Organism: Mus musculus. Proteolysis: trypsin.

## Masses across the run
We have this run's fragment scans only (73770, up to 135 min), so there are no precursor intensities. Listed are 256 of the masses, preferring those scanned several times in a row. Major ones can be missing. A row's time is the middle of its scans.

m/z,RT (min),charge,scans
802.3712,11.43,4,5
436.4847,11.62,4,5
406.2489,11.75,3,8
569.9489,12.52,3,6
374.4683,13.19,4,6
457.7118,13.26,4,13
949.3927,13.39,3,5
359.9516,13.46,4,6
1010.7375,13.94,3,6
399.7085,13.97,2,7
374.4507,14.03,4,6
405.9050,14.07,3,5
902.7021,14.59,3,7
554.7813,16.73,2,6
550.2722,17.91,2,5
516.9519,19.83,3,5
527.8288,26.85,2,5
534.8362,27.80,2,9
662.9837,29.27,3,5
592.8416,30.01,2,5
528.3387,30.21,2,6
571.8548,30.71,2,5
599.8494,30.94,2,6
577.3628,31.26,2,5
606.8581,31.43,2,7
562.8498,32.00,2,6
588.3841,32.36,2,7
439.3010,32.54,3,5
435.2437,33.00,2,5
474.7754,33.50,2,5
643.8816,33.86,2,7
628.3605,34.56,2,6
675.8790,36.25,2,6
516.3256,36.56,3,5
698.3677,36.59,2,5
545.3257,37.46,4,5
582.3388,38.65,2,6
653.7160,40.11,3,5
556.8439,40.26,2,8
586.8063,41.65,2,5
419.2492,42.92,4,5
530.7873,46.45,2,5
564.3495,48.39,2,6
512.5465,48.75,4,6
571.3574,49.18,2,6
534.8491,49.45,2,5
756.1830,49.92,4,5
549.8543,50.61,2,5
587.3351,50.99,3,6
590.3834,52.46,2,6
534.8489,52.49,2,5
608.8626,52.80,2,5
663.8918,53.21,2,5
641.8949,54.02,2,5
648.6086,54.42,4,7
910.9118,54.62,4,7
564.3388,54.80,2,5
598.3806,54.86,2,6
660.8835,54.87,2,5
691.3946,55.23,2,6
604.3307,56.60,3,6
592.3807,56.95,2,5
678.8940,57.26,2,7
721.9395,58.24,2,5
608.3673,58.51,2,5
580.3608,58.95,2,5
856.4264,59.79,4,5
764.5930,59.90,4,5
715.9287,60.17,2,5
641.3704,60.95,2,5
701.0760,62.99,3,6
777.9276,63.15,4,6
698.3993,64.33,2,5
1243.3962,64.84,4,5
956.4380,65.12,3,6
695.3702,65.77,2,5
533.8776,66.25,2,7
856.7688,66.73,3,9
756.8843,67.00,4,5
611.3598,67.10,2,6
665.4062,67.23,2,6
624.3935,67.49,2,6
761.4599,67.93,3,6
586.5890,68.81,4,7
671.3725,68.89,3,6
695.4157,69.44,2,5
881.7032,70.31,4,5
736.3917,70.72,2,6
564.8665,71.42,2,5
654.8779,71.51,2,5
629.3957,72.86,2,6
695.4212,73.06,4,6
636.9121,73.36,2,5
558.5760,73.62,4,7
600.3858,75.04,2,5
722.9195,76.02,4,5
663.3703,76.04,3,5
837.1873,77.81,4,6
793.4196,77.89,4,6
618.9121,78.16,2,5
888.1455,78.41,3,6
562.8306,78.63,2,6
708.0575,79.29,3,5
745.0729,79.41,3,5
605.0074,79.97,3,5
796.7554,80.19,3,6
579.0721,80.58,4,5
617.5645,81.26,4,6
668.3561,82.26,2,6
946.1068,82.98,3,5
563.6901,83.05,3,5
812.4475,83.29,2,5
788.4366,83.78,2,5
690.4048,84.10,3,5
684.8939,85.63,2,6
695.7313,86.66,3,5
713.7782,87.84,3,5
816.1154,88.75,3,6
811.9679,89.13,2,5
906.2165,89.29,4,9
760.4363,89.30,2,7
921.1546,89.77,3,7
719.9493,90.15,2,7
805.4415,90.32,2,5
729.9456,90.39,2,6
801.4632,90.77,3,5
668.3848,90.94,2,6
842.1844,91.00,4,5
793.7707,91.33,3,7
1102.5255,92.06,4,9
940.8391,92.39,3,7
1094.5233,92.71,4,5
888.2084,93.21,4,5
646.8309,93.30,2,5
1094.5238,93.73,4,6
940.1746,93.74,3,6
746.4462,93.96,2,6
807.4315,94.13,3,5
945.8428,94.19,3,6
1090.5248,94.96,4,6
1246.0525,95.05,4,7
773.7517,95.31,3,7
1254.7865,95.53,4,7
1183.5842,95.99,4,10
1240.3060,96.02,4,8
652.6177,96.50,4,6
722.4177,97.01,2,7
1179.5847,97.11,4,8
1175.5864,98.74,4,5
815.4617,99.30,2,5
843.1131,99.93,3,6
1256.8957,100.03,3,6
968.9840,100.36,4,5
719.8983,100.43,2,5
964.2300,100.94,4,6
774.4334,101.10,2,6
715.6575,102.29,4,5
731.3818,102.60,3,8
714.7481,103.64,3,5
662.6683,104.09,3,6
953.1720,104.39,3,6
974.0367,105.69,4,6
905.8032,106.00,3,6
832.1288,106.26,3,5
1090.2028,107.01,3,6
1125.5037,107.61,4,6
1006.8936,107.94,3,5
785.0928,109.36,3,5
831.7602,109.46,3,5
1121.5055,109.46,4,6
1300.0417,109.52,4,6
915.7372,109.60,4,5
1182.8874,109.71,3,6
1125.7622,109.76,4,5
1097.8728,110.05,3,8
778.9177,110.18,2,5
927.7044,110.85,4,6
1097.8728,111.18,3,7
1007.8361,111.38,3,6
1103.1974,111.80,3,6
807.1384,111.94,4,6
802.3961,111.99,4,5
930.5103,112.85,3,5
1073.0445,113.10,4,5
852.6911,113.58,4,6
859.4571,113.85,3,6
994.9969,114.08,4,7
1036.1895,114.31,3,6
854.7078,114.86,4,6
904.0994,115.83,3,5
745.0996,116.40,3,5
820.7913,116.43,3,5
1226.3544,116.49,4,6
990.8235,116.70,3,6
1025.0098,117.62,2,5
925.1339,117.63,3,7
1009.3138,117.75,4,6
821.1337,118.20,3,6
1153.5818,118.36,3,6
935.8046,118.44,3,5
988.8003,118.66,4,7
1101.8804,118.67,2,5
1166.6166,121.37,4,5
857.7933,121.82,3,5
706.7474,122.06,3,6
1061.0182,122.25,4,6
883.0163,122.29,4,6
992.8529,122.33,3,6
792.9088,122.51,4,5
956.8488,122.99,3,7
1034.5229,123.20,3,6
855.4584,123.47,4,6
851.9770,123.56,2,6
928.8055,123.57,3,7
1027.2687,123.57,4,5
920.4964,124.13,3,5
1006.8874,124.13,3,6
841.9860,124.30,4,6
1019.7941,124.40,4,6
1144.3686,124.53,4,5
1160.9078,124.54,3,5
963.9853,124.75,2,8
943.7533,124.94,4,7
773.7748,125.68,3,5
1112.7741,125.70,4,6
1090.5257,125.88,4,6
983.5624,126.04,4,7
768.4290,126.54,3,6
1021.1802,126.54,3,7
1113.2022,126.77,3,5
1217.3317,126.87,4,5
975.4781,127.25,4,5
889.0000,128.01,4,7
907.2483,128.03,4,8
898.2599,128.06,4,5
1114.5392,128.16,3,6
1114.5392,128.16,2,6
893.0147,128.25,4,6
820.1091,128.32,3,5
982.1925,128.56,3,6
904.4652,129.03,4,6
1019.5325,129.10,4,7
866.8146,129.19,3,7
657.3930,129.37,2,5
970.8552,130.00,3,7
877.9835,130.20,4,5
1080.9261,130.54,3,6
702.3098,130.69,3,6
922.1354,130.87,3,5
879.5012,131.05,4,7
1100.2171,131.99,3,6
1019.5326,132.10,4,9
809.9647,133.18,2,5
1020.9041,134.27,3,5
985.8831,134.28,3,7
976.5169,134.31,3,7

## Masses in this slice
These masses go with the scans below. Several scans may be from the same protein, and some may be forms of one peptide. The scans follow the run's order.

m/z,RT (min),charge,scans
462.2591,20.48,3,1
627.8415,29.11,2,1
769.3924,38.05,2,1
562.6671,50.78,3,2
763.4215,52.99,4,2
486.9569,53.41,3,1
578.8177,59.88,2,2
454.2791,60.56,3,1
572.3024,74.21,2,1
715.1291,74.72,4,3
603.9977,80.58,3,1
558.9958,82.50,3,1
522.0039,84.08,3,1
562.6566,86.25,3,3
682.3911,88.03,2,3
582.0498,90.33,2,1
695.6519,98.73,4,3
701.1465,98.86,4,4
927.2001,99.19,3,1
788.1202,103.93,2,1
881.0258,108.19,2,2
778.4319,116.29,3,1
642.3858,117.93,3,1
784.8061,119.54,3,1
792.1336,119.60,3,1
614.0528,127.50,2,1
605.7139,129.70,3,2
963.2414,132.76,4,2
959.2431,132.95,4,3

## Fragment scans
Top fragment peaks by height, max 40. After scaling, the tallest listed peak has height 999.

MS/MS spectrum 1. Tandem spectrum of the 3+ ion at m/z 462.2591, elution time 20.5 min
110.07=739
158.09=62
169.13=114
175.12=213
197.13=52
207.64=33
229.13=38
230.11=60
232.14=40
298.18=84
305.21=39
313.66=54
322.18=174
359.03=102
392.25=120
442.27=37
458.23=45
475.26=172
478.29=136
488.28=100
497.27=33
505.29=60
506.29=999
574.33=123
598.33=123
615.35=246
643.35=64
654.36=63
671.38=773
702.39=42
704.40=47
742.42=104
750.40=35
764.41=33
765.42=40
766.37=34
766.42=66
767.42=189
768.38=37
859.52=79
Putative peptide: [TMTpro]-SNHAPVTQAR
Conf.: 0.99
Protein: Vasorin (Vasn, Q9CZT5)
Fragment assignments:
| m/z | ion |
|---|---|
| 110.07 | imm(H) |
| 158.09 | y_1-NH3 |
| 169.13 | internal PV-CO |
| 175.12 | y_1 |
| 197.13 | internal PV |
| 229.13 | y_2-NH3 |
| 230.11 | internal TQ |
| 298.18 | internal PVT |
| 305.21 | intact tag |
| 313.66 | b_3-NH3++ |
| 322.18 | b_3++ |
| 392.25 | b_1 |
| 458.23 | y_4-NH3 |
| 475.26 | y_4 |
| 478.29 | a_2 |
| 488.28 | b_2-H2O |
| 497.27 | internal PVTQA |
| 506.29 | b_2 |
| 574.33 | y_5 |
| 615.35 | a_3 |
| 643.35 | b_3 |
| 654.36 | y_6-NH3 |
| 671.38 | y_6 |
| 742.42 | y_7 |

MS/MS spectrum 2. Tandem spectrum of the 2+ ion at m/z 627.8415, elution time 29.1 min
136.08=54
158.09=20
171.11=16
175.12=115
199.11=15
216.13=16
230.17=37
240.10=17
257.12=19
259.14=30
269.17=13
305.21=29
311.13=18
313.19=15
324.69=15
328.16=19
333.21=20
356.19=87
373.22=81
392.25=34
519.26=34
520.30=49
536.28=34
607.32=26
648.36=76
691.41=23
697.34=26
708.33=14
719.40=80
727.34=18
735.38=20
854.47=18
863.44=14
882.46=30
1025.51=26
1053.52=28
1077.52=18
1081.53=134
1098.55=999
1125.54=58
Putative peptide: [TMTpro]-SQQAYPTR
Conf.: 0.99
Protein: Midasin (Mdn1, A2ANY6)
Fragment assignments:
| m/z | ion |
|---|---|
| 136.08 | imm(Y) |
| 158.09 | y_1-NH3 |
| 175.12 | y_1 |
| 259.14 | y_2-NH3 |
| 305.21 | intact tag |
| 328.16 | internal QQA |
| 356.19 | y_3-NH3 |
| 373.22 | y_3 |
| 392.25 | b_1 |
| 519.26 | y_4-NH3 |
| 520.30 | b_2 |
| 536.28 | y_4 |
| 607.32 | y_5 |
| 648.36 | b_3 |
| 691.41 | a_4 |
| 719.40 | b_4 |
| 735.38 | y_6 |
| 854.47 | a_5 |
| 863.44 | y_7 |
| 882.46 | b_5 |

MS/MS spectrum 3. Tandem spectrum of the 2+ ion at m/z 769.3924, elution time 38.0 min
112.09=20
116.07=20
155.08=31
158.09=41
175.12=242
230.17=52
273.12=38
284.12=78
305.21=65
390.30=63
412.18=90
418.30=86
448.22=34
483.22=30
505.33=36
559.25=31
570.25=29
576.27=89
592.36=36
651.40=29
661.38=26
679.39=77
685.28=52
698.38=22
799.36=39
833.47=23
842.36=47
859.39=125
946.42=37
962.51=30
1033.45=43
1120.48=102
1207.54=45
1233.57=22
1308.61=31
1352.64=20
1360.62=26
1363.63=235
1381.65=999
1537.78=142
Putative peptide: [TMTpro]-LSSSPGEQASDR
Conf.: 0.99
Protein: Midasin (Mdn1, A2ANY6)
Fragment assignments:
| m/z | ion |
|---|---|
| 112.09 | imm(R-NH3) |
| 158.09 | y_1-NH3 |
| 175.12 | y_1 |
| 273.12 | y_2-NH3 |
| 284.12 | internal PGE |
| 305.21 | intact tag |
| 390.30 | a_1 |
| 412.18 | internal PGEQ |
| 418.30 | b_1 |
| 448.22 | y_4 |
| 483.22 | internal PGEQA |
| 505.33 | b_2 |
| 559.25 | y_5-NH3 |
| 570.25 | internal PGEQAS |
| 576.27 | y_5 |
| 592.36 | b_3 |
| 651.40 | a_4 |
| 661.38 | b_4-H2O |
| 679.39 | b_4 |
| 833.47 | b_6 |
| 842.36 | y_8-NH3 |
| 859.39 | y_8 |
| 946.42 | y_9 |
| 962.51 | b_7 |
| 1033.45 | y_10 |
| 1120.48 | y_11 |
| 1537.78 | parent |

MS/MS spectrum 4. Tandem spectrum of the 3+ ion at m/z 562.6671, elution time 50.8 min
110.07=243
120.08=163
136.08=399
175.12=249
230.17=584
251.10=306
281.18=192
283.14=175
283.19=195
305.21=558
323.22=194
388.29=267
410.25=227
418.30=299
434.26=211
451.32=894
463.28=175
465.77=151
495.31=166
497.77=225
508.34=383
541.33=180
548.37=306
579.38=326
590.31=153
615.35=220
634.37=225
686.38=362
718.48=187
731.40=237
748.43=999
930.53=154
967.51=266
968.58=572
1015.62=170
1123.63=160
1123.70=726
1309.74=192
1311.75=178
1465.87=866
Putative peptide: [TMTpro]-RATDVM[Oxidation]IAGK[TMTpro]
Conf.: 0.99
Protein: Adenosylhomocysteinase (Ahcy, P50247)
Fragment assignments:
| m/z | ion |
|---|---|
| 305.21 | intact tag |
| 451.32 | y_1 |
| 497.77 | b_6++ |
| 508.34 | y_2 |
| 541.33 | parent-CH4SO+++ |
| 579.38 | y_3 |
| 731.40 | b_4-NH3 |
| 748.43 | b_4 |
| 930.53 | b_6-CH4SO |

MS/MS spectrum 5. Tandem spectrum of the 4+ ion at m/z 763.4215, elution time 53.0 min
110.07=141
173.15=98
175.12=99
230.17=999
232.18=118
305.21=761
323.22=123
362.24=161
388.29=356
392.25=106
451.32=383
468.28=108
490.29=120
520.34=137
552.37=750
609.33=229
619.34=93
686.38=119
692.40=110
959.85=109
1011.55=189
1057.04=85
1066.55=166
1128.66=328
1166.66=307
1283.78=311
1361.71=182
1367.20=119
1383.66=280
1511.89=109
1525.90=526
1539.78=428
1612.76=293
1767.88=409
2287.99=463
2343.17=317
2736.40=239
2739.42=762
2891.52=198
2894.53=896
Putative peptide: [TMTpro]-GQEK[TMTpro]DEEDLDSK[TMTpro]PDTK[TMTpro]
Conf.: 0.99
Protein: Midasin (Mdn1, A2ANY6)
Fragment assignments:
| m/z | ion |
|---|---|
| 305.21 | intact tag |
| 362.24 | b_1 |
| 451.32 | y_1 |
| 490.29 | b_2 |
| 552.37 | y_2 |
| 619.34 | b_3 |
| 1166.66 | b_5 |
| 1283.78 | y_6 |
| 1511.89 | y_8 |
| 1539.78 | b_8 |
| 1767.88 | b_10 |

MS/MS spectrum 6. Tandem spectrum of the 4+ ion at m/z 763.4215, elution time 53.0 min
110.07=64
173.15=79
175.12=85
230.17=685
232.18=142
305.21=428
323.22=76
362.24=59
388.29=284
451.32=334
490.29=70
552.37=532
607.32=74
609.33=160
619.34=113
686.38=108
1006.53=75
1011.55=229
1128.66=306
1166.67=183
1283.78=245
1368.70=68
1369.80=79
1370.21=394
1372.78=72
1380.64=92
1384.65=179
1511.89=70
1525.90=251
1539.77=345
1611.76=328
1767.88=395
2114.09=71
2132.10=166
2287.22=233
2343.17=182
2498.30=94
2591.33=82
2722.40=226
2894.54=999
The same precursor as scan 5 and at about the same time. Recurring here: scan 5's b_3, b_5, b_8, b_10, y_1, y_2, y_6 and y_8.
Putative peptide: [TMTpro]-GQEK[TMTpro]DEEDLDSK[TMTpro]PDTK[TMTpro]
Conf.: 0.99
Protein: Midasin (Mdn1, A2ANY6)
Fragment assignments:
| m/z | ion |
|---|---|
| 305.21 | intact tag |
| 362.24 | b_1 |
| 451.32 | y_1 |
| 490.29 | b_2 |
| 552.37 | y_2 |
| 619.34 | b_3 |
| 1166.67 | b_5 |
| 1283.78 | y_6 |
| 1511.89 | y_8 |
| 1539.77 | b_8 |
| 1767.88 | b_10 |
| 2287.22 | b_12 |

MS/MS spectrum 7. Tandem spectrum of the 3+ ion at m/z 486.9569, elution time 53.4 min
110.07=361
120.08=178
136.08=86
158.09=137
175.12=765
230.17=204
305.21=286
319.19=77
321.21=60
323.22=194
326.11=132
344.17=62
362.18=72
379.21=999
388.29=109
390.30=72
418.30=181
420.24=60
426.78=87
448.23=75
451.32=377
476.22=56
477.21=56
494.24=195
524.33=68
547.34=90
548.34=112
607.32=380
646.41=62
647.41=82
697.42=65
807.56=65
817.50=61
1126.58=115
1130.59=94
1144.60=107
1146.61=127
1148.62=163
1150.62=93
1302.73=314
Putative peptide: [TMTpro]-K[TMTpro]DLDGFR
Conf.: 0.99
Protein: UTP--glucose-1-phosphate uridylyltransferase (Ugp2, Q91ZJ5)
Fragment assignments:
| m/z | ion |
|---|---|
| 120.08 | imm(F) |
| 158.09 | y_1-NH3 |
| 175.12 | y_1 |
| 305.21 | intact tag |
| 362.18 | y_3-NH3 |
| 379.21 | y_3 |
| 426.78 | b_2++ |
| 476.22 | y_4-H2O |
| 477.21 | y_4-NH3 |
| 494.24 | y_4 |
| 607.32 | y_5 |

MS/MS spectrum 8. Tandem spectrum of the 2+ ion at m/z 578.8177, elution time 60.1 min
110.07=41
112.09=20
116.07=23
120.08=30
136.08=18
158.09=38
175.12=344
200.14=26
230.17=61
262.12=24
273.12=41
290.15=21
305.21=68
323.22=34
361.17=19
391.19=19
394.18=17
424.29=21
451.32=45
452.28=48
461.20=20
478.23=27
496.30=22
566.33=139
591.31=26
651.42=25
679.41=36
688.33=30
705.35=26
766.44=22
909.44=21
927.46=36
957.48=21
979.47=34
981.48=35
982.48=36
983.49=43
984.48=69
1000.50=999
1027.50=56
Putative peptide: [TMTpro]-FNISTDR
Conf.: 0.99
Protein: Cold shock domain-containing protein E1 (Csde1, Q91W50)
Fragment assignments:
| m/z | ion |
|---|---|
| 112.09 | imm(R-NH3) |
| 120.08 | imm(F) |
| 158.09 | y_1-NH3 |
| 175.12 | y_1 |
| 273.12 | y_2-NH3 |
| 290.15 | y_2 |
| 305.21 | intact tag |
| 391.19 | y_3 |
| 424.29 | a_1 |
| 452.28 | b_1 |
| 461.20 | y_4-NH3 |
| 478.23 | y_4 |
| 566.33 | b_2 |
| 591.31 | y_5 |
| 651.42 | a_3 |
| 679.41 | b_3 |
| 688.33 | y_6-NH3 |
| 705.35 | y_6 |
| 766.44 | b_4 |

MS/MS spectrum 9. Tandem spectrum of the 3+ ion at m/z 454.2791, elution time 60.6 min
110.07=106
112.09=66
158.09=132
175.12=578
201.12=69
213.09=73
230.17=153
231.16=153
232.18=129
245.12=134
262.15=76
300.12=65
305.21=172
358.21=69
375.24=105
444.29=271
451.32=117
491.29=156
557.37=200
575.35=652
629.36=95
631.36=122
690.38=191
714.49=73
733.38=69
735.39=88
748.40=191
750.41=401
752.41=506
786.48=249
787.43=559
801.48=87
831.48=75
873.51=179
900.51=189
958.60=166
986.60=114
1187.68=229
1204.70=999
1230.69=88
Putative peptide: [TMTpro]-RIPDSIISR
Conf.: 0.99
Protein: a variant or close relative of Gephyrin (Gphn, Q8BUV3)
Fragment assignments:
| m/z | ion |
|---|---|
| 112.09 | imm(R-NH3) |
| 158.09 | y_1-NH3 |
| 175.12 | y_1 |
| 201.12 | internal SI |
| 213.09 | internal PD |
| 231.16 | b_1++ |
| 245.12 | y_2-NH3 |
| 262.15 | y_2 |
| 300.12 | internal PDS |
| 305.21 | intact tag |
| 358.21 | y_3-NH3 |
| 375.24 | y_3 |
| 557.37 | b_2-NH3 |
| 575.35 | y_5 |
| 690.38 | y_6 |
| 786.48 | b_4 |
| 787.43 | y_7 |
| 873.51 | b_5 |
| 900.51 | y_8 |
| 958.60 | a_6 |
| 986.60 | b_6 |

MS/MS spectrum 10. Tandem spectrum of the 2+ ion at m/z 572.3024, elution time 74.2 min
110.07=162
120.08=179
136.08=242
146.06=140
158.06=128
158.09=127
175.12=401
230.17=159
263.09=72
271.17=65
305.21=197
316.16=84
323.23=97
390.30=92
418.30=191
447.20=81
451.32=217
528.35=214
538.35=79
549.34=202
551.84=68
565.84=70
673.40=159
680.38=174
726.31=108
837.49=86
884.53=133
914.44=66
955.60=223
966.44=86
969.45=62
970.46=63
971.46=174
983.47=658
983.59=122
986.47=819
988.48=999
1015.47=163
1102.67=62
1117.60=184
Putative peptide: [TMTpro]-IMMMGTR
Conf.: 0.98
Protein: Ubiquitin-like domain-containing CTD phosphatase 1 (Ublcp1, Q8BGR9)
Fragment assignments:
| m/z | ion |
|---|---|
| 158.09 | y_1-NH3 |
| 175.12 | y_1 |
| 305.21 | intact tag |
| 316.16 | y_3-NH3 |
| 390.30 | a_1 |
| 418.30 | b_1 |
| 447.20 | y_4-NH3 |
| 549.34 | b_2 |
| 680.38 | b_3 |
| 726.31 | y_6 |

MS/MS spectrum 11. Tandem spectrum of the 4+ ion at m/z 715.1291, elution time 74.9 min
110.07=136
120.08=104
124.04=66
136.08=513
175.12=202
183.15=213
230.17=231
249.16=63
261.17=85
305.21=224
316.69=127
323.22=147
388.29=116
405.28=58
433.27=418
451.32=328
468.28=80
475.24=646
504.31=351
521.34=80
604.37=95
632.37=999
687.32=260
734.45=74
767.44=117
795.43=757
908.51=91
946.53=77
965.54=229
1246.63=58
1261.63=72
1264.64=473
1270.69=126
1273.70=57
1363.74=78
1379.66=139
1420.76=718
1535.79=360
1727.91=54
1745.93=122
Putative peptide: [TMTpro]-QAQYLGM[Oxidation]PIN[Deamidated]GPFK[TMTpro]PDHYR
Conf.: 0.95
Protein: Adenosylhomocysteinase (Ahcy, P50247)
Fragment assignments:
| m/z | ion |
|---|---|
| 110.07 | imm(H) |
| 120.08 | imm(F) |
| 136.08 | imm(Y) |
| 175.12 | y_1 |
| 305.21 | intact tag |
| 405.28 | a_1 |
| 433.27 | b_1 |
| 475.24 | y_3 |
| 504.31 | b_2 |
| 604.37 | a_3 |
| 632.37 | b_3 |
| 687.32 | y_5 |
| 734.45 | internal GPFK[TMTpro] |
| 767.44 | a_4 |
| 795.43 | b_4 |
| 908.51 | b_5 |
| 965.54 | b_6 |
| 1363.74 | y_8 |
| 1420.76 | y_9 |
| 1535.79 | y_10 |
| 1727.91 | y_12-H2O |
| 1745.93 | y_12 |

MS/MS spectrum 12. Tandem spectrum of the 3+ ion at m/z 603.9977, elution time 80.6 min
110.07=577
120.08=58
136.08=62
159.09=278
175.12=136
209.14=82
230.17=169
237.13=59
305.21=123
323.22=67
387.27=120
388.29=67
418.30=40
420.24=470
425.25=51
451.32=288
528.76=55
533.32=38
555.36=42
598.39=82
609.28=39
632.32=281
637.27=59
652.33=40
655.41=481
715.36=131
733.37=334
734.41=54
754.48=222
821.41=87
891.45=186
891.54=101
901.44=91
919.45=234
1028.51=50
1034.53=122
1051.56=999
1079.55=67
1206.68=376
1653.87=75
Putative peptide: [TMTpro]-DPDTWHVGFK[TMTpro]
Conf.: 0.99
Protein: Alpha-ketoglutarate-dependent dioxygenase FTO (Fto, Q8BGW1)
Fragment assignments:
| m/z | ion |
|---|---|
| 110.07 | imm(H) |
| 120.08 | imm(F) |
| 159.09 | imm(W) |
| 209.14 | internal HV-CO |
| 237.13 | internal HV |
| 305.21 | intact tag |
| 420.24 | b_1 |
| 451.32 | y_1 |
| 528.76 | b_6++ |
| 598.39 | y_2 |
| 632.32 | b_3 |
| 637.27 | internal PDTWH |
| 655.41 | y_3 |
| 715.36 | b_4-H2O |
| 733.37 | b_4 |
| 754.48 | y_4 |
| 891.45 | a_5 |
| 891.54 | y_5 |
| 901.44 | b_5-H2O |
| 919.45 | b_5 |

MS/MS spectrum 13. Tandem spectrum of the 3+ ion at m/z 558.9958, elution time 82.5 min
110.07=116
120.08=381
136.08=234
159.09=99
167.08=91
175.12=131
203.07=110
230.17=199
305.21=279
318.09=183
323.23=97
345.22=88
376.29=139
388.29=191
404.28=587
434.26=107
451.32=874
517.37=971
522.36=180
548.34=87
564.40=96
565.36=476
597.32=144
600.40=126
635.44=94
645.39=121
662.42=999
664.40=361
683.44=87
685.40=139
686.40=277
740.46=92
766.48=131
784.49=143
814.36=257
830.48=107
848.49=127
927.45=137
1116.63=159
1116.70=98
Putative peptide: [TMTpro]-VLM[Oxidation]TTFPNK[TMTpro]
Conf.: 0.99
Protein: NSFL1 cofactor p47 (Nsfl1c, Q9CZ44)
Fragment assignments:
| m/z | ion |
|---|---|
| 120.08 | imm(F) |
| 305.21 | intact tag |
| 376.29 | a_1 |
| 404.28 | b_1 |
| 451.32 | y_1 |
| 517.37 | b_2 |
| 548.34 | y_2-NH3 |
| 565.36 | y_2 |
| 600.40 | b_3-CH4SO |
| 645.39 | y_3-NH3 |
| 662.42 | y_3 |
| 664.40 | b_3 |
| 848.49 | b_5-H2O |

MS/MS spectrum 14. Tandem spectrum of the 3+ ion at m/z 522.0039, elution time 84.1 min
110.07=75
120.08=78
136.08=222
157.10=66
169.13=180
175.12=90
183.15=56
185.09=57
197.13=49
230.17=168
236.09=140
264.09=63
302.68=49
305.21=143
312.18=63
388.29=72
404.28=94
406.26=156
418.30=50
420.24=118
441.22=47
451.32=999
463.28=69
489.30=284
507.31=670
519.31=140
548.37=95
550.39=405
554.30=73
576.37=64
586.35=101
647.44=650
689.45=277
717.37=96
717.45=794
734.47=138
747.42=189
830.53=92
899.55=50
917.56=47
Putative peptide: [TMTpro]-TTPLLSPVK[TMTpro]
Conf.: 0.99
Protein: Ankyrin repeat and LEM domain-containing protein 2 (Ankle2, Q6P1H6)
Fragment assignments:
| m/z | ion |
|---|---|
| 157.10 | internal SP-CO |
| 169.13 | internal PV-CO |
| 185.09 | internal SP |
| 197.13 | internal PV |
| 305.21 | intact tag |
| 406.26 | b_1 |
| 451.32 | y_1 |
| 489.30 | b_2-H2O |
| 507.31 | b_2 |
| 550.39 | y_2 |
| 576.37 | a_3 |
| 586.35 | b_3-H2O |
| 647.44 | y_3 |
| 689.45 | a_4 |
| 717.45 | b_4 |
| 734.47 | y_4 |
| 830.53 | b_5 |
| 899.55 | b_6-H2O |
| 917.56 | b_6 |

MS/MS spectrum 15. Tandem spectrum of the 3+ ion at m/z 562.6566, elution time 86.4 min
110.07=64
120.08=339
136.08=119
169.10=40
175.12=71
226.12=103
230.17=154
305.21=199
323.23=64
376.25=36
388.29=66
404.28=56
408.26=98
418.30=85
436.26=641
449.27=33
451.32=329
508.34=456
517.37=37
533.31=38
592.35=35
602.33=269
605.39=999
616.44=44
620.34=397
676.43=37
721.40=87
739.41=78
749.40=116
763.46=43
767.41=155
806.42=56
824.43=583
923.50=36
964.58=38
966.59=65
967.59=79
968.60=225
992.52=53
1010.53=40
Putative peptide: [TMTpro]-MPSFGVSAPGK[TMTpro]
Conf.: 0.99
Protein: AHNAK nucleoprotein 2 (Ahnak2, A0A7N9VR94)
Fragment assignments:
| m/z | ion |
|---|---|
| 120.08 | imm(F) |
| 169.10 | internal AP |
| 226.12 | internal APG |
| 305.21 | intact tag |
| 408.26 | a_1 |
| 436.26 | b_1 |
| 451.32 | y_1 |
| 508.34 | y_2 |
| 592.35 | a_3 |
| 602.33 | b_3-H2O |
| 605.39 | y_3 |
| 620.34 | b_3 |
| 676.43 | y_4 |
| 739.41 | a_4 |
| 749.40 | b_4-H2O |
| 763.46 | y_5 |
| 767.41 | b_4 |
| 806.42 | b_5-H2O |
| 824.43 | b_5 |
| 923.50 | b_6 |
| 992.52 | b_7-H2O |
| 1010.53 | b_7 |

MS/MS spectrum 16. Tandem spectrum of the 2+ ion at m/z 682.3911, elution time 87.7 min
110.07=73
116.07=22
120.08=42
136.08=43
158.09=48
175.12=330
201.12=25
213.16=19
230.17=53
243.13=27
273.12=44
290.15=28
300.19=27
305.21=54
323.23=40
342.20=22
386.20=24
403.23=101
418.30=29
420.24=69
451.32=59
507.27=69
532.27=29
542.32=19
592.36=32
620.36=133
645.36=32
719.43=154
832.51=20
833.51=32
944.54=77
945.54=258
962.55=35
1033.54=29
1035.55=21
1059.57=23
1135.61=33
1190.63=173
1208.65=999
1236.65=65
Putative peptide: [TMTpro]-DSIVLELDR
Conf.: 0.99
Protein: Coatomer subunit epsilon (Cope, O89079)
Fragment assignments:
| m/z | ion |
|---|---|
| 158.09 | y_1-NH3 |
| 175.12 | y_1 |
| 273.12 | y_2-NH3 |
| 290.15 | y_2 |
| 300.19 | internal SIV |
| 305.21 | intact tag |
| 342.20 | internal VLE |
| 386.20 | y_3-NH3 |
| 403.23 | y_3 |
| 420.24 | b_1 |
| 507.27 | b_2 |
| 532.27 | y_4 |
| 592.36 | a_3 |
| 620.36 | b_3 |
| 645.36 | y_5 |
| 719.43 | b_4 |
| 832.51 | b_5 |
| 944.54 | y_8 |

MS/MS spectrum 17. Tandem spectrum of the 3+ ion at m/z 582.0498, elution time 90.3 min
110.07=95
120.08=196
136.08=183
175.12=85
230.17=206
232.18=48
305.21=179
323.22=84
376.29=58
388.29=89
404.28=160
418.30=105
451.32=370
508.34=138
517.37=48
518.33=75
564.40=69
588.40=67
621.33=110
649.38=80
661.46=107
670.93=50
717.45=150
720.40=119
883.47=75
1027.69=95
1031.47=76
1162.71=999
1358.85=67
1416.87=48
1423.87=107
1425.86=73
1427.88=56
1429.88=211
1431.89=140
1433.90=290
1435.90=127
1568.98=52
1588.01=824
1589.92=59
Putative peptide: [TMTpro]-VLAEIPRPLK[TMTpro]
Conf.: 0.99
Protein: RelA-associated inhibitor (Ppp1r13l, Q5I1X5)
Fragment assignments:
| m/z | ion |
|---|---|
| 305.21 | intact tag |
| 376.29 | a_1 |
| 404.28 | b_1 |
| 451.32 | y_1 |
| 517.37 | b_2 |
| 564.40 | y_2 |
| 588.40 | b_3 |
| 661.46 | y_3 |
| 670.93 | y_9++ |
| 717.45 | b_4 |
| 1027.69 | y_6 |

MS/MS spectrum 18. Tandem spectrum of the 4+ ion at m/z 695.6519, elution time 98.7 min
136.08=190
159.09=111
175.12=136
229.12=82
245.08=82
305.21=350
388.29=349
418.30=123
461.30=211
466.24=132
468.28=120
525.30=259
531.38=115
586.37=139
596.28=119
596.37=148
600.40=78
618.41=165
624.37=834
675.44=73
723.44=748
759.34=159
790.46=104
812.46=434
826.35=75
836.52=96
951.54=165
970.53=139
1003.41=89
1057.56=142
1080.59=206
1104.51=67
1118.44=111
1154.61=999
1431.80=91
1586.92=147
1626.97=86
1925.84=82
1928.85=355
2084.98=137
Putative peptide: [TMTpro]-YGVVLDEIK[TMTpro]PSSAPELQAVR
Conf.: 0.99
Protein: Coatomer subunit epsilon (Cope, O89079)
Fragment assignments:
| m/z | ion |
|---|---|
| 136.08 | imm(Y) |
| 175.12 | y_1 |
| 229.12 | internal LD |
| 245.08 | internal DE |
| 305.21 | intact tag |
| 468.28 | b_1 |
| 525.30 | b_2 |
| 586.37 | y_5 |
| 596.37 | a_3 |
| 624.37 | b_3 |
| 675.44 | internal EIK[TMTpro] |
| 723.44 | b_4 |
| 790.46 | internal DEIK[TMTpro] |
| 812.46 | y_7 |
| 836.52 | b_5 |
| 951.54 | b_6 |
| 970.53 | y_9 |
| 1057.56 | y_10 |
| 1080.59 | b_7 |
| 1154.61 | y_11 |
| 1586.92 | y_12 |

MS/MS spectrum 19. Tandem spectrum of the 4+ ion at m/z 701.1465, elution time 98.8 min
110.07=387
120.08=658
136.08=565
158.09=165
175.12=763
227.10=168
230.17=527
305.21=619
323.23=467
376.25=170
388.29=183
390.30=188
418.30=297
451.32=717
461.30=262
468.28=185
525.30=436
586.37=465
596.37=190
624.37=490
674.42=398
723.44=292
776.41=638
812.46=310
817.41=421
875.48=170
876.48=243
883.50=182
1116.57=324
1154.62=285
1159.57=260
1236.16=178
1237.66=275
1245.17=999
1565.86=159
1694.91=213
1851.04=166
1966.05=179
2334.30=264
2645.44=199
Compared with scan 18, this peptide measures about 21.98 Da heavier. Recurring here: scan 18's b_1, b_2, b_3, b_4, y_1, y_5, y_7 and y_11.
Putative peptide: [TMTpro]-YGVVLDEIK[TMTpro]PSSAPELQAVR plus a sodium ion in place of a proton (+21.982 Da), site not determined
Conf.: 0.90
Protein: Coatomer subunit epsilon (Cope, O89079)
Fragment assignments:
| m/z | ion |
|---|---|
| 136.08 | imm(Y) |
| 158.09 | y_1-NH3 |
| 175.12 | y_1 |
| 305.21 | intact tag |
| 468.28 | b_1 |
| 525.30 | b_2 |
| 586.37 | y_5 |
| 596.37 | a_3 |
| 624.37 | b_3 |
| 723.44 | b_4 |
| 812.46 | y_7 |
| 883.50 | y_8 |
| 1154.62 | y_11 |
| 1851.04 | y_14 |
| 1966.05 | y_15 |
| 2334.30 | y_19 |

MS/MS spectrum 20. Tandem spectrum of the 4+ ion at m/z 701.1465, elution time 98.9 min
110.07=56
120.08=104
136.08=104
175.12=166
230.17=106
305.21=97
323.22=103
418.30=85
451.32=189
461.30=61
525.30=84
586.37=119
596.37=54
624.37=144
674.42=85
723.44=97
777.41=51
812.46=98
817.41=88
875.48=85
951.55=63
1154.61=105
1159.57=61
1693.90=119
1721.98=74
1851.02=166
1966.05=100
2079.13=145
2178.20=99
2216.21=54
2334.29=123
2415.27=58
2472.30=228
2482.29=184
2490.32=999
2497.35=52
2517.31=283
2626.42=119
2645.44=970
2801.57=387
The same precursor as scan 19 and at about the same time. Recurring here: that scan's b_4, y_1, y_5, y_7, y_11, y_14, y_15 and y_19.
Putative peptide: [TMTpro]-YGVVLDEIK[TMTpro]PSSAPELQAVR plus a sodium ion in place of a proton (+21.982 Da), site not determined
Conf.: 0.90
Protein: Coatomer subunit epsilon (Cope, O89079)
Fragment assignments:
| m/z | ion |
|---|---|
| 136.08 | imm(Y) |
| 175.12 | y_1 |
| 305.21 | intact tag |
| 525.30 | b_2 |
| 586.37 | y_5 |
| 596.37 | a_3 |
| 624.37 | b_3 |
| 723.44 | b_4 |
| 812.46 | y_7 |
| 951.55 | b_6 |
| 1154.61 | y_11 |
| 1851.02 | y_14 |
| 1966.05 | y_15 |
| 2079.13 | y_16 |
| 2178.20 | y_17 |
| 2216.21 | b_15 |
| 2334.29 | y_19 |
| 2801.57 | parent |

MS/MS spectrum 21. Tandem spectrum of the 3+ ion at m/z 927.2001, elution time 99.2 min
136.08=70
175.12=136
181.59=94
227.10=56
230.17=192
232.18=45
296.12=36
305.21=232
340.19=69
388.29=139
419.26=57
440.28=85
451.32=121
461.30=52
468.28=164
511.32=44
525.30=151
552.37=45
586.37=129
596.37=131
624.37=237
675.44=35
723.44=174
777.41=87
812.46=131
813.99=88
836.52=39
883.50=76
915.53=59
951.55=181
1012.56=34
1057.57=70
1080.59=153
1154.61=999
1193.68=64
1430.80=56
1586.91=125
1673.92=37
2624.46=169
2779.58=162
The same neutral mass as scan 18, at another charge and at about the same time. The peaks in common include scan 18's b_6, b_7, y_1, y_5, y_7, y_10, y_11 and y_12.
Putative peptide: [TMTpro]-YGVVLDEIK[TMTpro]PSSAPELQAVR
Conf.: 0.99
Protein: Coatomer subunit epsilon (Cope, O89079)
Fragment assignments:
| m/z | ion |
|---|---|
| 136.08 | imm(Y) |
| 175.12 | y_1 |
| 227.10 | internal PE |
| 305.21 | intact tag |
| 340.19 | internal PEL |
| 440.28 | a_1 |
| 468.28 | b_1 |
| 525.30 | b_2 |
| 586.37 | y_5 |
| 596.37 | a_3 |
| 624.37 | b_3 |
| 675.44 | internal EIK[TMTpro] |
| 723.44 | b_4 |
| 812.46 | y_7 |
| 836.52 | b_5 |
| 883.50 | y_8 |
| 951.55 | b_6 |
| 1057.57 | y_10 |
| 1080.59 | b_7 |
| 1154.61 | y_11 |
| 1193.68 | b_8 |
| 1586.91 | y_12 |
| 2779.58 | parent |

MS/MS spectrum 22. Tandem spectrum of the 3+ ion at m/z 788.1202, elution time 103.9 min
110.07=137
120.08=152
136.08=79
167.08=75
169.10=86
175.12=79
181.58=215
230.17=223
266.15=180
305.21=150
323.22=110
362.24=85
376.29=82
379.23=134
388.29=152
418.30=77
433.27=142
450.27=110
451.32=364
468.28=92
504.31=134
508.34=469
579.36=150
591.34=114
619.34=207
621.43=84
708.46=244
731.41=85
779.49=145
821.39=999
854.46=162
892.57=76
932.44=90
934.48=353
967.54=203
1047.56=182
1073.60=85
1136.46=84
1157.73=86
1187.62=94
Putative peptide: [TMTpro]-GAADSDLLASPPAIASLGK[TMTpro]
Conf.: 0.99
Protein: Ankyrin repeat and LEM domain-containing protein 2 (Ankle2, Q6P1H6)
Fragment assignments:
| m/z | ion |
|---|---|
| 169.10 | internal PA |
| 266.15 | internal PPA |
| 305.21 | intact tag |
| 362.24 | b_1 |
| 379.23 | internal PPAI |
| 433.27 | b_2 |
| 450.27 | internal PPAIA |
| 451.32 | y_1 |
| 504.31 | b_3 |
| 508.34 | y_2 |
| 579.36 | y_9++ |
| 591.34 | a_4 |
| 619.34 | b_4 |
| 621.43 | y_3 |
| 708.46 | y_4 |
| 779.49 | y_5 |
| 821.39 | b_6 |
| 892.57 | y_6 |
| 934.48 | b_7 |
| 1047.56 | b_8 |
| 1157.73 | y_9 |
| 1187.62 | b_10-H2O |

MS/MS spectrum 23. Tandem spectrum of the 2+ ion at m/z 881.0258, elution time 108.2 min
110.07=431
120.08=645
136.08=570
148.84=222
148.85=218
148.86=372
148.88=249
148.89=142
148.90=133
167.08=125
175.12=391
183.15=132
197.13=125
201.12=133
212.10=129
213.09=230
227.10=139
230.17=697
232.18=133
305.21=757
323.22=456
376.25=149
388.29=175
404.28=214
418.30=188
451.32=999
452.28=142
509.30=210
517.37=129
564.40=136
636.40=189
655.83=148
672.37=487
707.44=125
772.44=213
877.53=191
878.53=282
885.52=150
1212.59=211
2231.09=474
Putative peptide: [TMTpro]-FGYVLPDITK[TMTpro]
Conf.: 0.95
Protein: Large ribosomal subunit protein uL15m (Mrpl15, Q9CPR5)
Fragment assignments:
| m/z | ion |
|---|---|
| 120.08 | imm(F) |
| 136.08 | imm(Y) |
| 305.21 | intact tag |
| 451.32 | y_1 |
| 452.28 | b_1 |
| 509.30 | b_2 |
| 672.37 | b_3 |
| 877.53 | y_5 |

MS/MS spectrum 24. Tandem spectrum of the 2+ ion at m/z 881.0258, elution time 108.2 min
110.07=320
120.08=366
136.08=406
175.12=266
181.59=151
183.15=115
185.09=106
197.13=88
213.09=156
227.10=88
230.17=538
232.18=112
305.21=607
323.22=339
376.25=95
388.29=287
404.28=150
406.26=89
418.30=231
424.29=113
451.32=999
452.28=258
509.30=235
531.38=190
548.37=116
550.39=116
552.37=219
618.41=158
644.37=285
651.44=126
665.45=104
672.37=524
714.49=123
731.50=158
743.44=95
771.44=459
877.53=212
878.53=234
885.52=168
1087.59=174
Same precursor as scan 23 and at about the same time. The peaks in common include scan 23's b_1, b_2, b_3, y_1 and y_5.
Putative peptide: [TMTpro]-FGYVLPDITK[TMTpro]
Conf.: 0.99
Protein: Large ribosomal subunit protein uL15m (Mrpl15, Q9CPR5)
Fragment assignments:
| m/z | ion |
|---|---|
| 120.08 | imm(F) |
| 136.08 | imm(Y) |
| 185.09 | internal PD-CO |
| 213.09 | internal PD |
| 305.21 | intact tag |
| 424.29 | a_1 |
| 451.32 | y_1 |
| 452.28 | b_1 |
| 509.30 | b_2 |
| 552.37 | y_2 |
| 644.37 | a_3 |
| 665.45 | y_3 |
| 672.37 | b_3 |
| 743.44 | a_4 |
| 771.44 | b_4 |
| 877.53 | y_5 |
| 878.53 | y_5 13C |

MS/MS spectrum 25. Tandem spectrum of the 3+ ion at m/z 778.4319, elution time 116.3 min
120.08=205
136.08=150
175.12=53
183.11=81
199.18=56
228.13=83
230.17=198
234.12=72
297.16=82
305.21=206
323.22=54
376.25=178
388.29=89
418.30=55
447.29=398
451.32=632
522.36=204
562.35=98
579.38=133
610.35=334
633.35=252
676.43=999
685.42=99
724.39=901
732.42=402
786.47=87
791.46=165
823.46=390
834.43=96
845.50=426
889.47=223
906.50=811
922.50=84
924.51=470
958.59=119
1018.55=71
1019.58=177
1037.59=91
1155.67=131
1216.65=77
Putative peptide: [TMTpro]-AAYNVTLLNFMDPQK[TMTpro]
Conf.: 0.99
Protein: Alpha-ketoglutarate-dependent dioxygenase FTO (Fto, Q8BGW1)
Fragment assignments:
| m/z | ion |
|---|---|
| 120.08 | imm(F) |
| 136.08 | imm(Y) |
| 228.13 | internal LN |
| 305.21 | intact tag |
| 376.25 | b_1 |
| 447.29 | b_2 |
| 451.32 | y_1 |
| 562.35 | y_2-NH3 |
| 579.38 | y_2 |
| 610.35 | b_3 |
| 676.43 | y_3 |
| 724.39 | b_4 |
| 791.46 | y_4 |
| 823.46 | b_5 |
| 906.50 | b_6-H2O |
| 922.50 | y_5 |
| 924.51 | b_6 |
| 1019.58 | b_7-H2O |
| 1037.59 | b_7 |

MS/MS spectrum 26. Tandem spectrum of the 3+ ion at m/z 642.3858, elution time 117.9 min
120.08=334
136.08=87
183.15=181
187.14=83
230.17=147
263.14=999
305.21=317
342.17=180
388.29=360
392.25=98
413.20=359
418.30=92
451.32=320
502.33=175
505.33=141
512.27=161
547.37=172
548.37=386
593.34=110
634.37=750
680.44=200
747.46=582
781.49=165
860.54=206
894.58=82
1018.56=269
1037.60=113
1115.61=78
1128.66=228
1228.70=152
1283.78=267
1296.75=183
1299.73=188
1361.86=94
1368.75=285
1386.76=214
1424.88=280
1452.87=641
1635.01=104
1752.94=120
Putative peptide: [TMTpro]-SLEILC[Carbamidomethyl]K[TMTpro]PIPF
Conf.: 0.99
Protein: Large ribosomal subunit protein uL15m (Mrpl15, Q9CPR5)
Fragment assignments:
| m/z | ion |
|---|---|
| 120.08 | imm(F) |
| 263.14 | y_2 |
| 305.21 | intact tag |
| 392.25 | b_1 |
| 505.33 | b_2 |
| 634.37 | b_3 |
| 747.46 | b_4 |
| 860.54 | b_5 |
| 1424.88 | a_7 |
| 1452.87 | b_7 |

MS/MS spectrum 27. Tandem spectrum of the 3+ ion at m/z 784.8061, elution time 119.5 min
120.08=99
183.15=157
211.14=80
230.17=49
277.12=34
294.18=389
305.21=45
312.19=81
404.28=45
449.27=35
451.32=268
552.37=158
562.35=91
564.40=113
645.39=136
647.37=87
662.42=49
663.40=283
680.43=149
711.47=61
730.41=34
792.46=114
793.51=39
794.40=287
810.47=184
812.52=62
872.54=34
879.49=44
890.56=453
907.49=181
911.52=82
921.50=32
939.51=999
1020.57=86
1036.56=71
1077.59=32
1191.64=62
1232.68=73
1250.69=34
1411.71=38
Putative peptide: [TMTpro]-GSLTFEPLTLVPIQTK[TMTpro]
Conf.: 0.99
Protein: Xaa-Pro aminopeptidase 1 (Xpnpep1, Q6P1B1)
Fragment assignments:
| m/z | ion |
|---|---|
| 120.08 | imm(F) |
| 183.15 | internal PL-CO |
| 211.14 | internal PL |
| 277.12 | internal FE |
| 294.18 | internal PLT-H2O |
| 305.21 | intact tag |
| 312.19 | internal PLT |
| 449.27 | b_2 |
| 451.32 | y_1 |
| 552.37 | y_2 |
| 562.35 | b_3 |
| 645.39 | b_4-H2O |
| 662.42 | y_3-H2O |
| 663.40 | b_4 |
| 680.43 | y_3 |
| 792.46 | b_5-H2O |
| 793.51 | y_4 |
| 810.47 | b_5 |
| 872.54 | y_5-H2O |
| 890.56 | y_5 |
| 911.52 | a_6 |
| 921.50 | b_6-H2O |
| 939.51 | b_6 |
| 1036.56 | b_7 |
| 1232.68 | b_9-H2O |
| 1250.69 | b_9 |
Looks chimeric with: [TMTpro]-VNEM[Oxidation]IIGGGMAFTFLK[TMTpro] (3+), giving y_2 564.40, b_3 647.37, y_3 711.47, b_4 794.40, y_4 812.52, b_5 907.49, b_6 1020.57, b_7 1077.59, b_9 1191.64

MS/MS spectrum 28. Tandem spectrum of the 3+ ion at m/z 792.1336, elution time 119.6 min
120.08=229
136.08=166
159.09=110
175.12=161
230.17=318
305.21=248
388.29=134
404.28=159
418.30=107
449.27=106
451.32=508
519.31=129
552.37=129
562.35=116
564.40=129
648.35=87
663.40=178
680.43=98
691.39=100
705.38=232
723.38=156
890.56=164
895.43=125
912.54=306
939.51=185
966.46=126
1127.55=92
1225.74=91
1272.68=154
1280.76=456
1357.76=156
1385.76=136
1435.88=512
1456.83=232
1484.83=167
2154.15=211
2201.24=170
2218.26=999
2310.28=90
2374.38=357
Putative peptide: unidentified

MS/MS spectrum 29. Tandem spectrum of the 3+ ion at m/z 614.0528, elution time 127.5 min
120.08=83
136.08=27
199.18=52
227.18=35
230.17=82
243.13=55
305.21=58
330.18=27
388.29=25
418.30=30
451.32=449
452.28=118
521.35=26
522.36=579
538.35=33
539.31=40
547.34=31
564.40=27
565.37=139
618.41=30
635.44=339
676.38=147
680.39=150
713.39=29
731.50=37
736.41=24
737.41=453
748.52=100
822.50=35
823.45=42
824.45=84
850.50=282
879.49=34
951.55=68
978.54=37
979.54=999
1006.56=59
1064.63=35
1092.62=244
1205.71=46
Putative peptide: [TMTpro]-FLN[Deamidated]GLEILLAK[TMTpro]
Conf.: 0.99
Protein: Midasin (Mdn1, A2ANY6)
Fragment assignments:
| m/z | ion |
|---|---|
| 120.08 | imm(F) |
| 199.18 | internal IL-CO |
| 227.18 | internal IL |
| 243.13 | internal LE |
| 305.21 | intact tag |
| 451.32 | y_1 |
| 452.28 | b_1 |
| 522.36 | y_2 |
| 565.37 | b_2 |
| 618.41 | y_3-NH3 |
| 635.44 | y_3 |
| 680.39 | b_3 |
| 731.50 | y_4-NH3 |
| 737.41 | b_4 |
| 748.52 | y_4 |
| 822.50 | a_5 |
| 850.50 | b_5 |
| 951.55 | a_6 |
| 979.54 | b_6 |
| 1064.63 | a_7 |
| 1092.62 | b_7 |
| 1205.71 | b_8 |

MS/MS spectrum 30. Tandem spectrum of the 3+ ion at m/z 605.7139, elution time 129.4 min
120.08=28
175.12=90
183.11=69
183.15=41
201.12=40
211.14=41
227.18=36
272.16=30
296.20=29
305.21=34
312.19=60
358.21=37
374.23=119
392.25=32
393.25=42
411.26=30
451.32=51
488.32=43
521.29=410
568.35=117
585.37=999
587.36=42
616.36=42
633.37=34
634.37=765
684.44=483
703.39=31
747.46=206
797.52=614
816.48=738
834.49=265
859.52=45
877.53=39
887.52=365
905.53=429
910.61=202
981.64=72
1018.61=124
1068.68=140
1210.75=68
Putative peptide: [TMTpro]-SEILSAILVPLTVR
Conf.: 0.99
Protein: Alpha-ketoglutarate-dependent dioxygenase FTO (Fto, Q8BGW1)
Fragment assignments:
| m/z | ion |
|---|---|
| 175.12 | y_1 |
| 183.11 | internal LS-H2O |
| 183.15 | internal PL-CO |
| 201.12 | internal LS |
| 211.14 | internal PL |
| 227.18 | internal IL |
| 272.16 | internal LSA |
| 305.21 | intact tag |
| 312.19 | internal PLT |
| 358.21 | y_3-NH3 |
| 392.25 | b_1 |
| 411.26 | internal VPLT |
| 488.32 | y_4 |
| 521.29 | b_2 |
| 568.35 | y_5-NH3 |
| 585.37 | y_5 |
| 616.36 | b_3-H2O |
| 634.37 | b_3 |
| 684.44 | y_6 |
| 747.46 | b_4 |
| 797.52 | y_7 |
| 816.48 | b_5-H2O |
| 834.49 | b_5 |
| 877.53 | a_6 |
| 887.52 | b_6-H2O |
| 905.53 | b_6 |
| 910.61 | y_8 |
| 981.64 | y_9 |
| 1018.61 | b_7 |
| 1068.68 | y_10 |

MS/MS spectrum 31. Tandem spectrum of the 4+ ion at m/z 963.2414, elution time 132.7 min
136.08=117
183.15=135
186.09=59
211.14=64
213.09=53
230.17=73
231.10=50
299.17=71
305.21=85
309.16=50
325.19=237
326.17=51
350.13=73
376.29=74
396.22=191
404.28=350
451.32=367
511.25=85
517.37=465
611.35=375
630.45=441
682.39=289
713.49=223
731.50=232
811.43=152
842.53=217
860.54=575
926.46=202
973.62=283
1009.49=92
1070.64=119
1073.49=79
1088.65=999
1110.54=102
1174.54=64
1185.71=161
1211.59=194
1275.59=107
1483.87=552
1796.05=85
Putative peptide: [TMTpro]-VIITEIDPINALQAAMEGYEVTTM[Oxidation]DEAC[Carbamidomethyl]K[TMTpro]
Conf.: 0.99
Protein: Adenosylhomocysteinase (Ahcy, P50247)
Fragment assignments:
| m/z | ion |
|---|---|
| 136.08 | imm(Y) |
| 183.15 | internal PI-CO |
| 186.09 | internal NA |
| 211.14 | internal PI |
| 213.09 | internal DP |
| 231.10 | internal TE |
| 299.17 | internal INA |
| 305.21 | intact tag |
| 325.19 | internal PIN |
| 326.17 | internal IDP |
| 350.13 | internal EGY |
| 376.29 | a_1 |
| 396.22 | internal PINA |
| 404.28 | b_1 |
| 451.32 | y_1 |
| 517.37 | b_2 |
| 611.35 | y_2 |
| 630.45 | b_3 |
| 682.39 | y_3 |
| 713.49 | b_4-H2O |
| 731.50 | b_4 |
| 811.43 | y_4 |
| 842.53 | b_5-H2O |
| 860.54 | b_5 |
| 926.46 | y_5 |
| 973.62 | b_6 |
| 1009.49 | y_6-CH4SO |
| 1070.64 | b_7-H2O |
| 1073.49 | y_6 |
| 1088.65 | b_7 |
| 1110.54 | y_7-CH4SO |
| 1174.54 | y_7 |
| 1185.71 | b_8 |
| 1211.59 | y_8-CH4SO |
| 1275.59 | y_8 |
| 1483.87 | b_11 |
| 1796.05 | b_14 |

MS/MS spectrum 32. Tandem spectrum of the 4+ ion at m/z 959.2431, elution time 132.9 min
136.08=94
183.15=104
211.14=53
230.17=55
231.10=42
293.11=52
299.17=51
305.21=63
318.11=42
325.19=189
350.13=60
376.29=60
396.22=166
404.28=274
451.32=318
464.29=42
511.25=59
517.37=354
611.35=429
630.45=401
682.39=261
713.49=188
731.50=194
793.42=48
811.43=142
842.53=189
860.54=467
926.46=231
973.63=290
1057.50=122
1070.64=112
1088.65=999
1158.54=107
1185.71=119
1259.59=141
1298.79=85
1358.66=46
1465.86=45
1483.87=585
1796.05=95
Compared with scan 31, this peptide measures about 15.99 Da lighter. Recurring here: scan 31's b_8, b_11, b_14, y_1, y_2, y_3, y_4 and y_5. Shifted by that mass: scan 31's y_6 to 1057.50, y_7 to 1158.54, y_8 to 1259.59.
Putative peptide: [TMTpro]-VIITEIDPINALQAAMEGYEVTTMDEAC[Carbamidomethyl]K[TMTpro]
Conf.: 0.99
Protein: Adenosylhomocysteinase (Ahcy, P50247)
Fragment assignments:
| m/z | ion |
|---|---|
| 136.08 | imm(Y) |
| 183.15 | internal PI-CO |
| 211.14 | internal PI |
| 231.10 | internal TE |
| 293.11 | internal YE |
| 299.17 | internal INA |
| 305.21 | intact tag |
| 318.11 | internal MEG |
| 325.19 | internal PIN |
| 350.13 | internal EGY |
| 376.29 | a_1 |
| 396.22 | internal PINA |
| 404.28 | b_1 |
| 451.32 | y_1 |
| 517.37 | b_2 |
| 611.35 | y_2 |
| 630.45 | b_3 |
| 682.39 | y_3 |
| 713.49 | b_4-H2O |
| 731.50 | b_4 |
| 793.42 | y_4-H2O |
| 811.43 | y_4 |
| 842.53 | b_5-H2O |
| 860.54 | b_5 |
| 926.46 | y_5 |
| 973.63 | b_6 |
| 1057.50 | y_6 |
| 1070.64 | b_7-H2O |
| 1088.65 | b_7 |
| 1158.54 | y_7 |
| 1185.71 | b_8 |
| 1259.59 | y_8 |
| 1298.79 | b_9 |
| 1358.66 | y_9 |
| 1465.86 | b_11-H2O |
| 1483.87 | b_11 |
| 1796.05 | b_14 |

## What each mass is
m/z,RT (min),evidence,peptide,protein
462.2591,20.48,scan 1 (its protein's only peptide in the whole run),[TMTpro]-SNHAPVTQAR,Vasn (rests on one peptide)
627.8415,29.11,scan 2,[TMTpro]-SQQAYPTR,Mdn1
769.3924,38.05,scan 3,[TMTpro]-LSSSPGEQASDR,Mdn1
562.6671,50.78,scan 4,[TMTpro]-RATDVM[Oxidation]IAGK[TMTpro],Ahcy
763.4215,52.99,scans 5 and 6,[TMTpro]-GQEK[TMTpro]DEEDLDSK[TMTpro]PDTK[TMTpro],Mdn1
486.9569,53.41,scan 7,[TMTpro]-K[TMTpro]DLDGFR,Ugp2
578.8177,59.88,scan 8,[TMTpro]-FNISTDR,Csde1
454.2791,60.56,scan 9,[TMTpro]-RIPDSIISR,a variant or close relative of Gphn
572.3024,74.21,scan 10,[TMTpro]-IMMMGTR,Ublcp1
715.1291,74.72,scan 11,[TMTpro]-QAQYLGM[Oxidation]PIN[Deamidated]GPFK[TMTpro]PDHYR,Ahcy
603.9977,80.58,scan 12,[TMTpro]-DPDTWHVGFK[TMTpro],Fto
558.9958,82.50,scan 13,[TMTpro]-VLM[Oxidation]TTFPNK[TMTpro],Nsfl1c
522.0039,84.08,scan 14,[TMTpro]-TTPLLSPVK[TMTpro],Ankle2
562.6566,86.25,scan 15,[TMTpro]-MPSFGVSAPGK[TMTpro],Ahnak2
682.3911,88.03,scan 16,[TMTpro]-DSIVLELDR,Cope
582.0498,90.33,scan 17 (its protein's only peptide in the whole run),[TMTpro]-VLAEIPRPLK[TMTpro],Ppp1r13l (rests on one peptide)
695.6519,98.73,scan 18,[TMTpro]-YGVVLDEIK[TMTpro]PSSAPELQAVR,Cope
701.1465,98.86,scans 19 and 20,"[TMTpro]-YGVVLDEIK[TMTpro]PSSAPELQAVR and a sodium ion in place of a proton (+21.982 Da), position not fixed by the fragments",Cope
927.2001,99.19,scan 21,[TMTpro]-YGVVLDEIK[TMTpro]PSSAPELQAVR,Cope
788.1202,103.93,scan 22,[TMTpro]-GAADSDLLASPPAIASLGK[TMTpro],Ankle2
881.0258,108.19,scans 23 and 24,[TMTpro]-FGYVLPDITK[TMTpro],Mrpl15
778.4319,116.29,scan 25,[TMTpro]-AAYNVTLLNFMDPQK[TMTpro],Fto
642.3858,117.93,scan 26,[TMTpro]-SLEILC[Carbamidomethyl]K[TMTpro]PIPF,Mrpl15
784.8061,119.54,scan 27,[TMTpro]-GSLTFEPLTLVPIQTK[TMTpro],Xpnpep1
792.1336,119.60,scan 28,no label,-
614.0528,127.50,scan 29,[TMTpro]-FLN[Deamidated]GLEILLAK[TMTpro],Mdn1
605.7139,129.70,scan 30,[TMTpro]-SEILSAILVPLTVR,Fto
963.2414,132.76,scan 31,[TMTpro]-VIITEIDPINALQAAMEGYEVTTM[Oxidation]DEAC[Carbamidomethyl]K[TMTpro],Ahcy
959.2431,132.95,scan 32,[TMTpro]-VIITEIDPINALQAAMEGYEVTTMDEAC[Carbamidomethyl]K[TMTpro],Ahcy

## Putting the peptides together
- Scans 2, 3, 5, 6 and 29: 4 peptides of Midasin (Mdn1, A2ANY6). These scans cover residues 278-289, 3479-3486, 3764-3774 and 4702-4717 of its 5589 residues.
- Scans 4, 11, 31 and 32: 3 peptides of Adenosylhomocysteinase (Ahcy, P50247). These scans cover residues 205-214, 239-267 and 413-431 of its 432 residues.
- Scans 12, 25 and 30: 3 peptides of Alpha-ketoglutarate-dependent dioxygenase FTO (Fto, Q8BGW1). These scans cover residues 194-208, 263-272 and 429-442 of its 502 residues.
- Scans 14 and 22: 2 peptides of Ankyrin repeat and LEM domain-containing protein 2 (Ankle2, Q6P1H6). These scans cover residues 270-278 and 780-798 of its 964 residues.
- Scans 16, 18, 19, 20 and 21: 2 peptides of Coatomer subunit epsilon (Cope, O89079). These scans cover residues 66-85 and 98-106 of its 308 residues.
- Scans 23, 24 and 26: 2 peptides of Large ribosomal subunit protein uL15m (Mrpl15, Q9CPR5). These scans cover residues 182-192 and 239-248 of its 295 residues.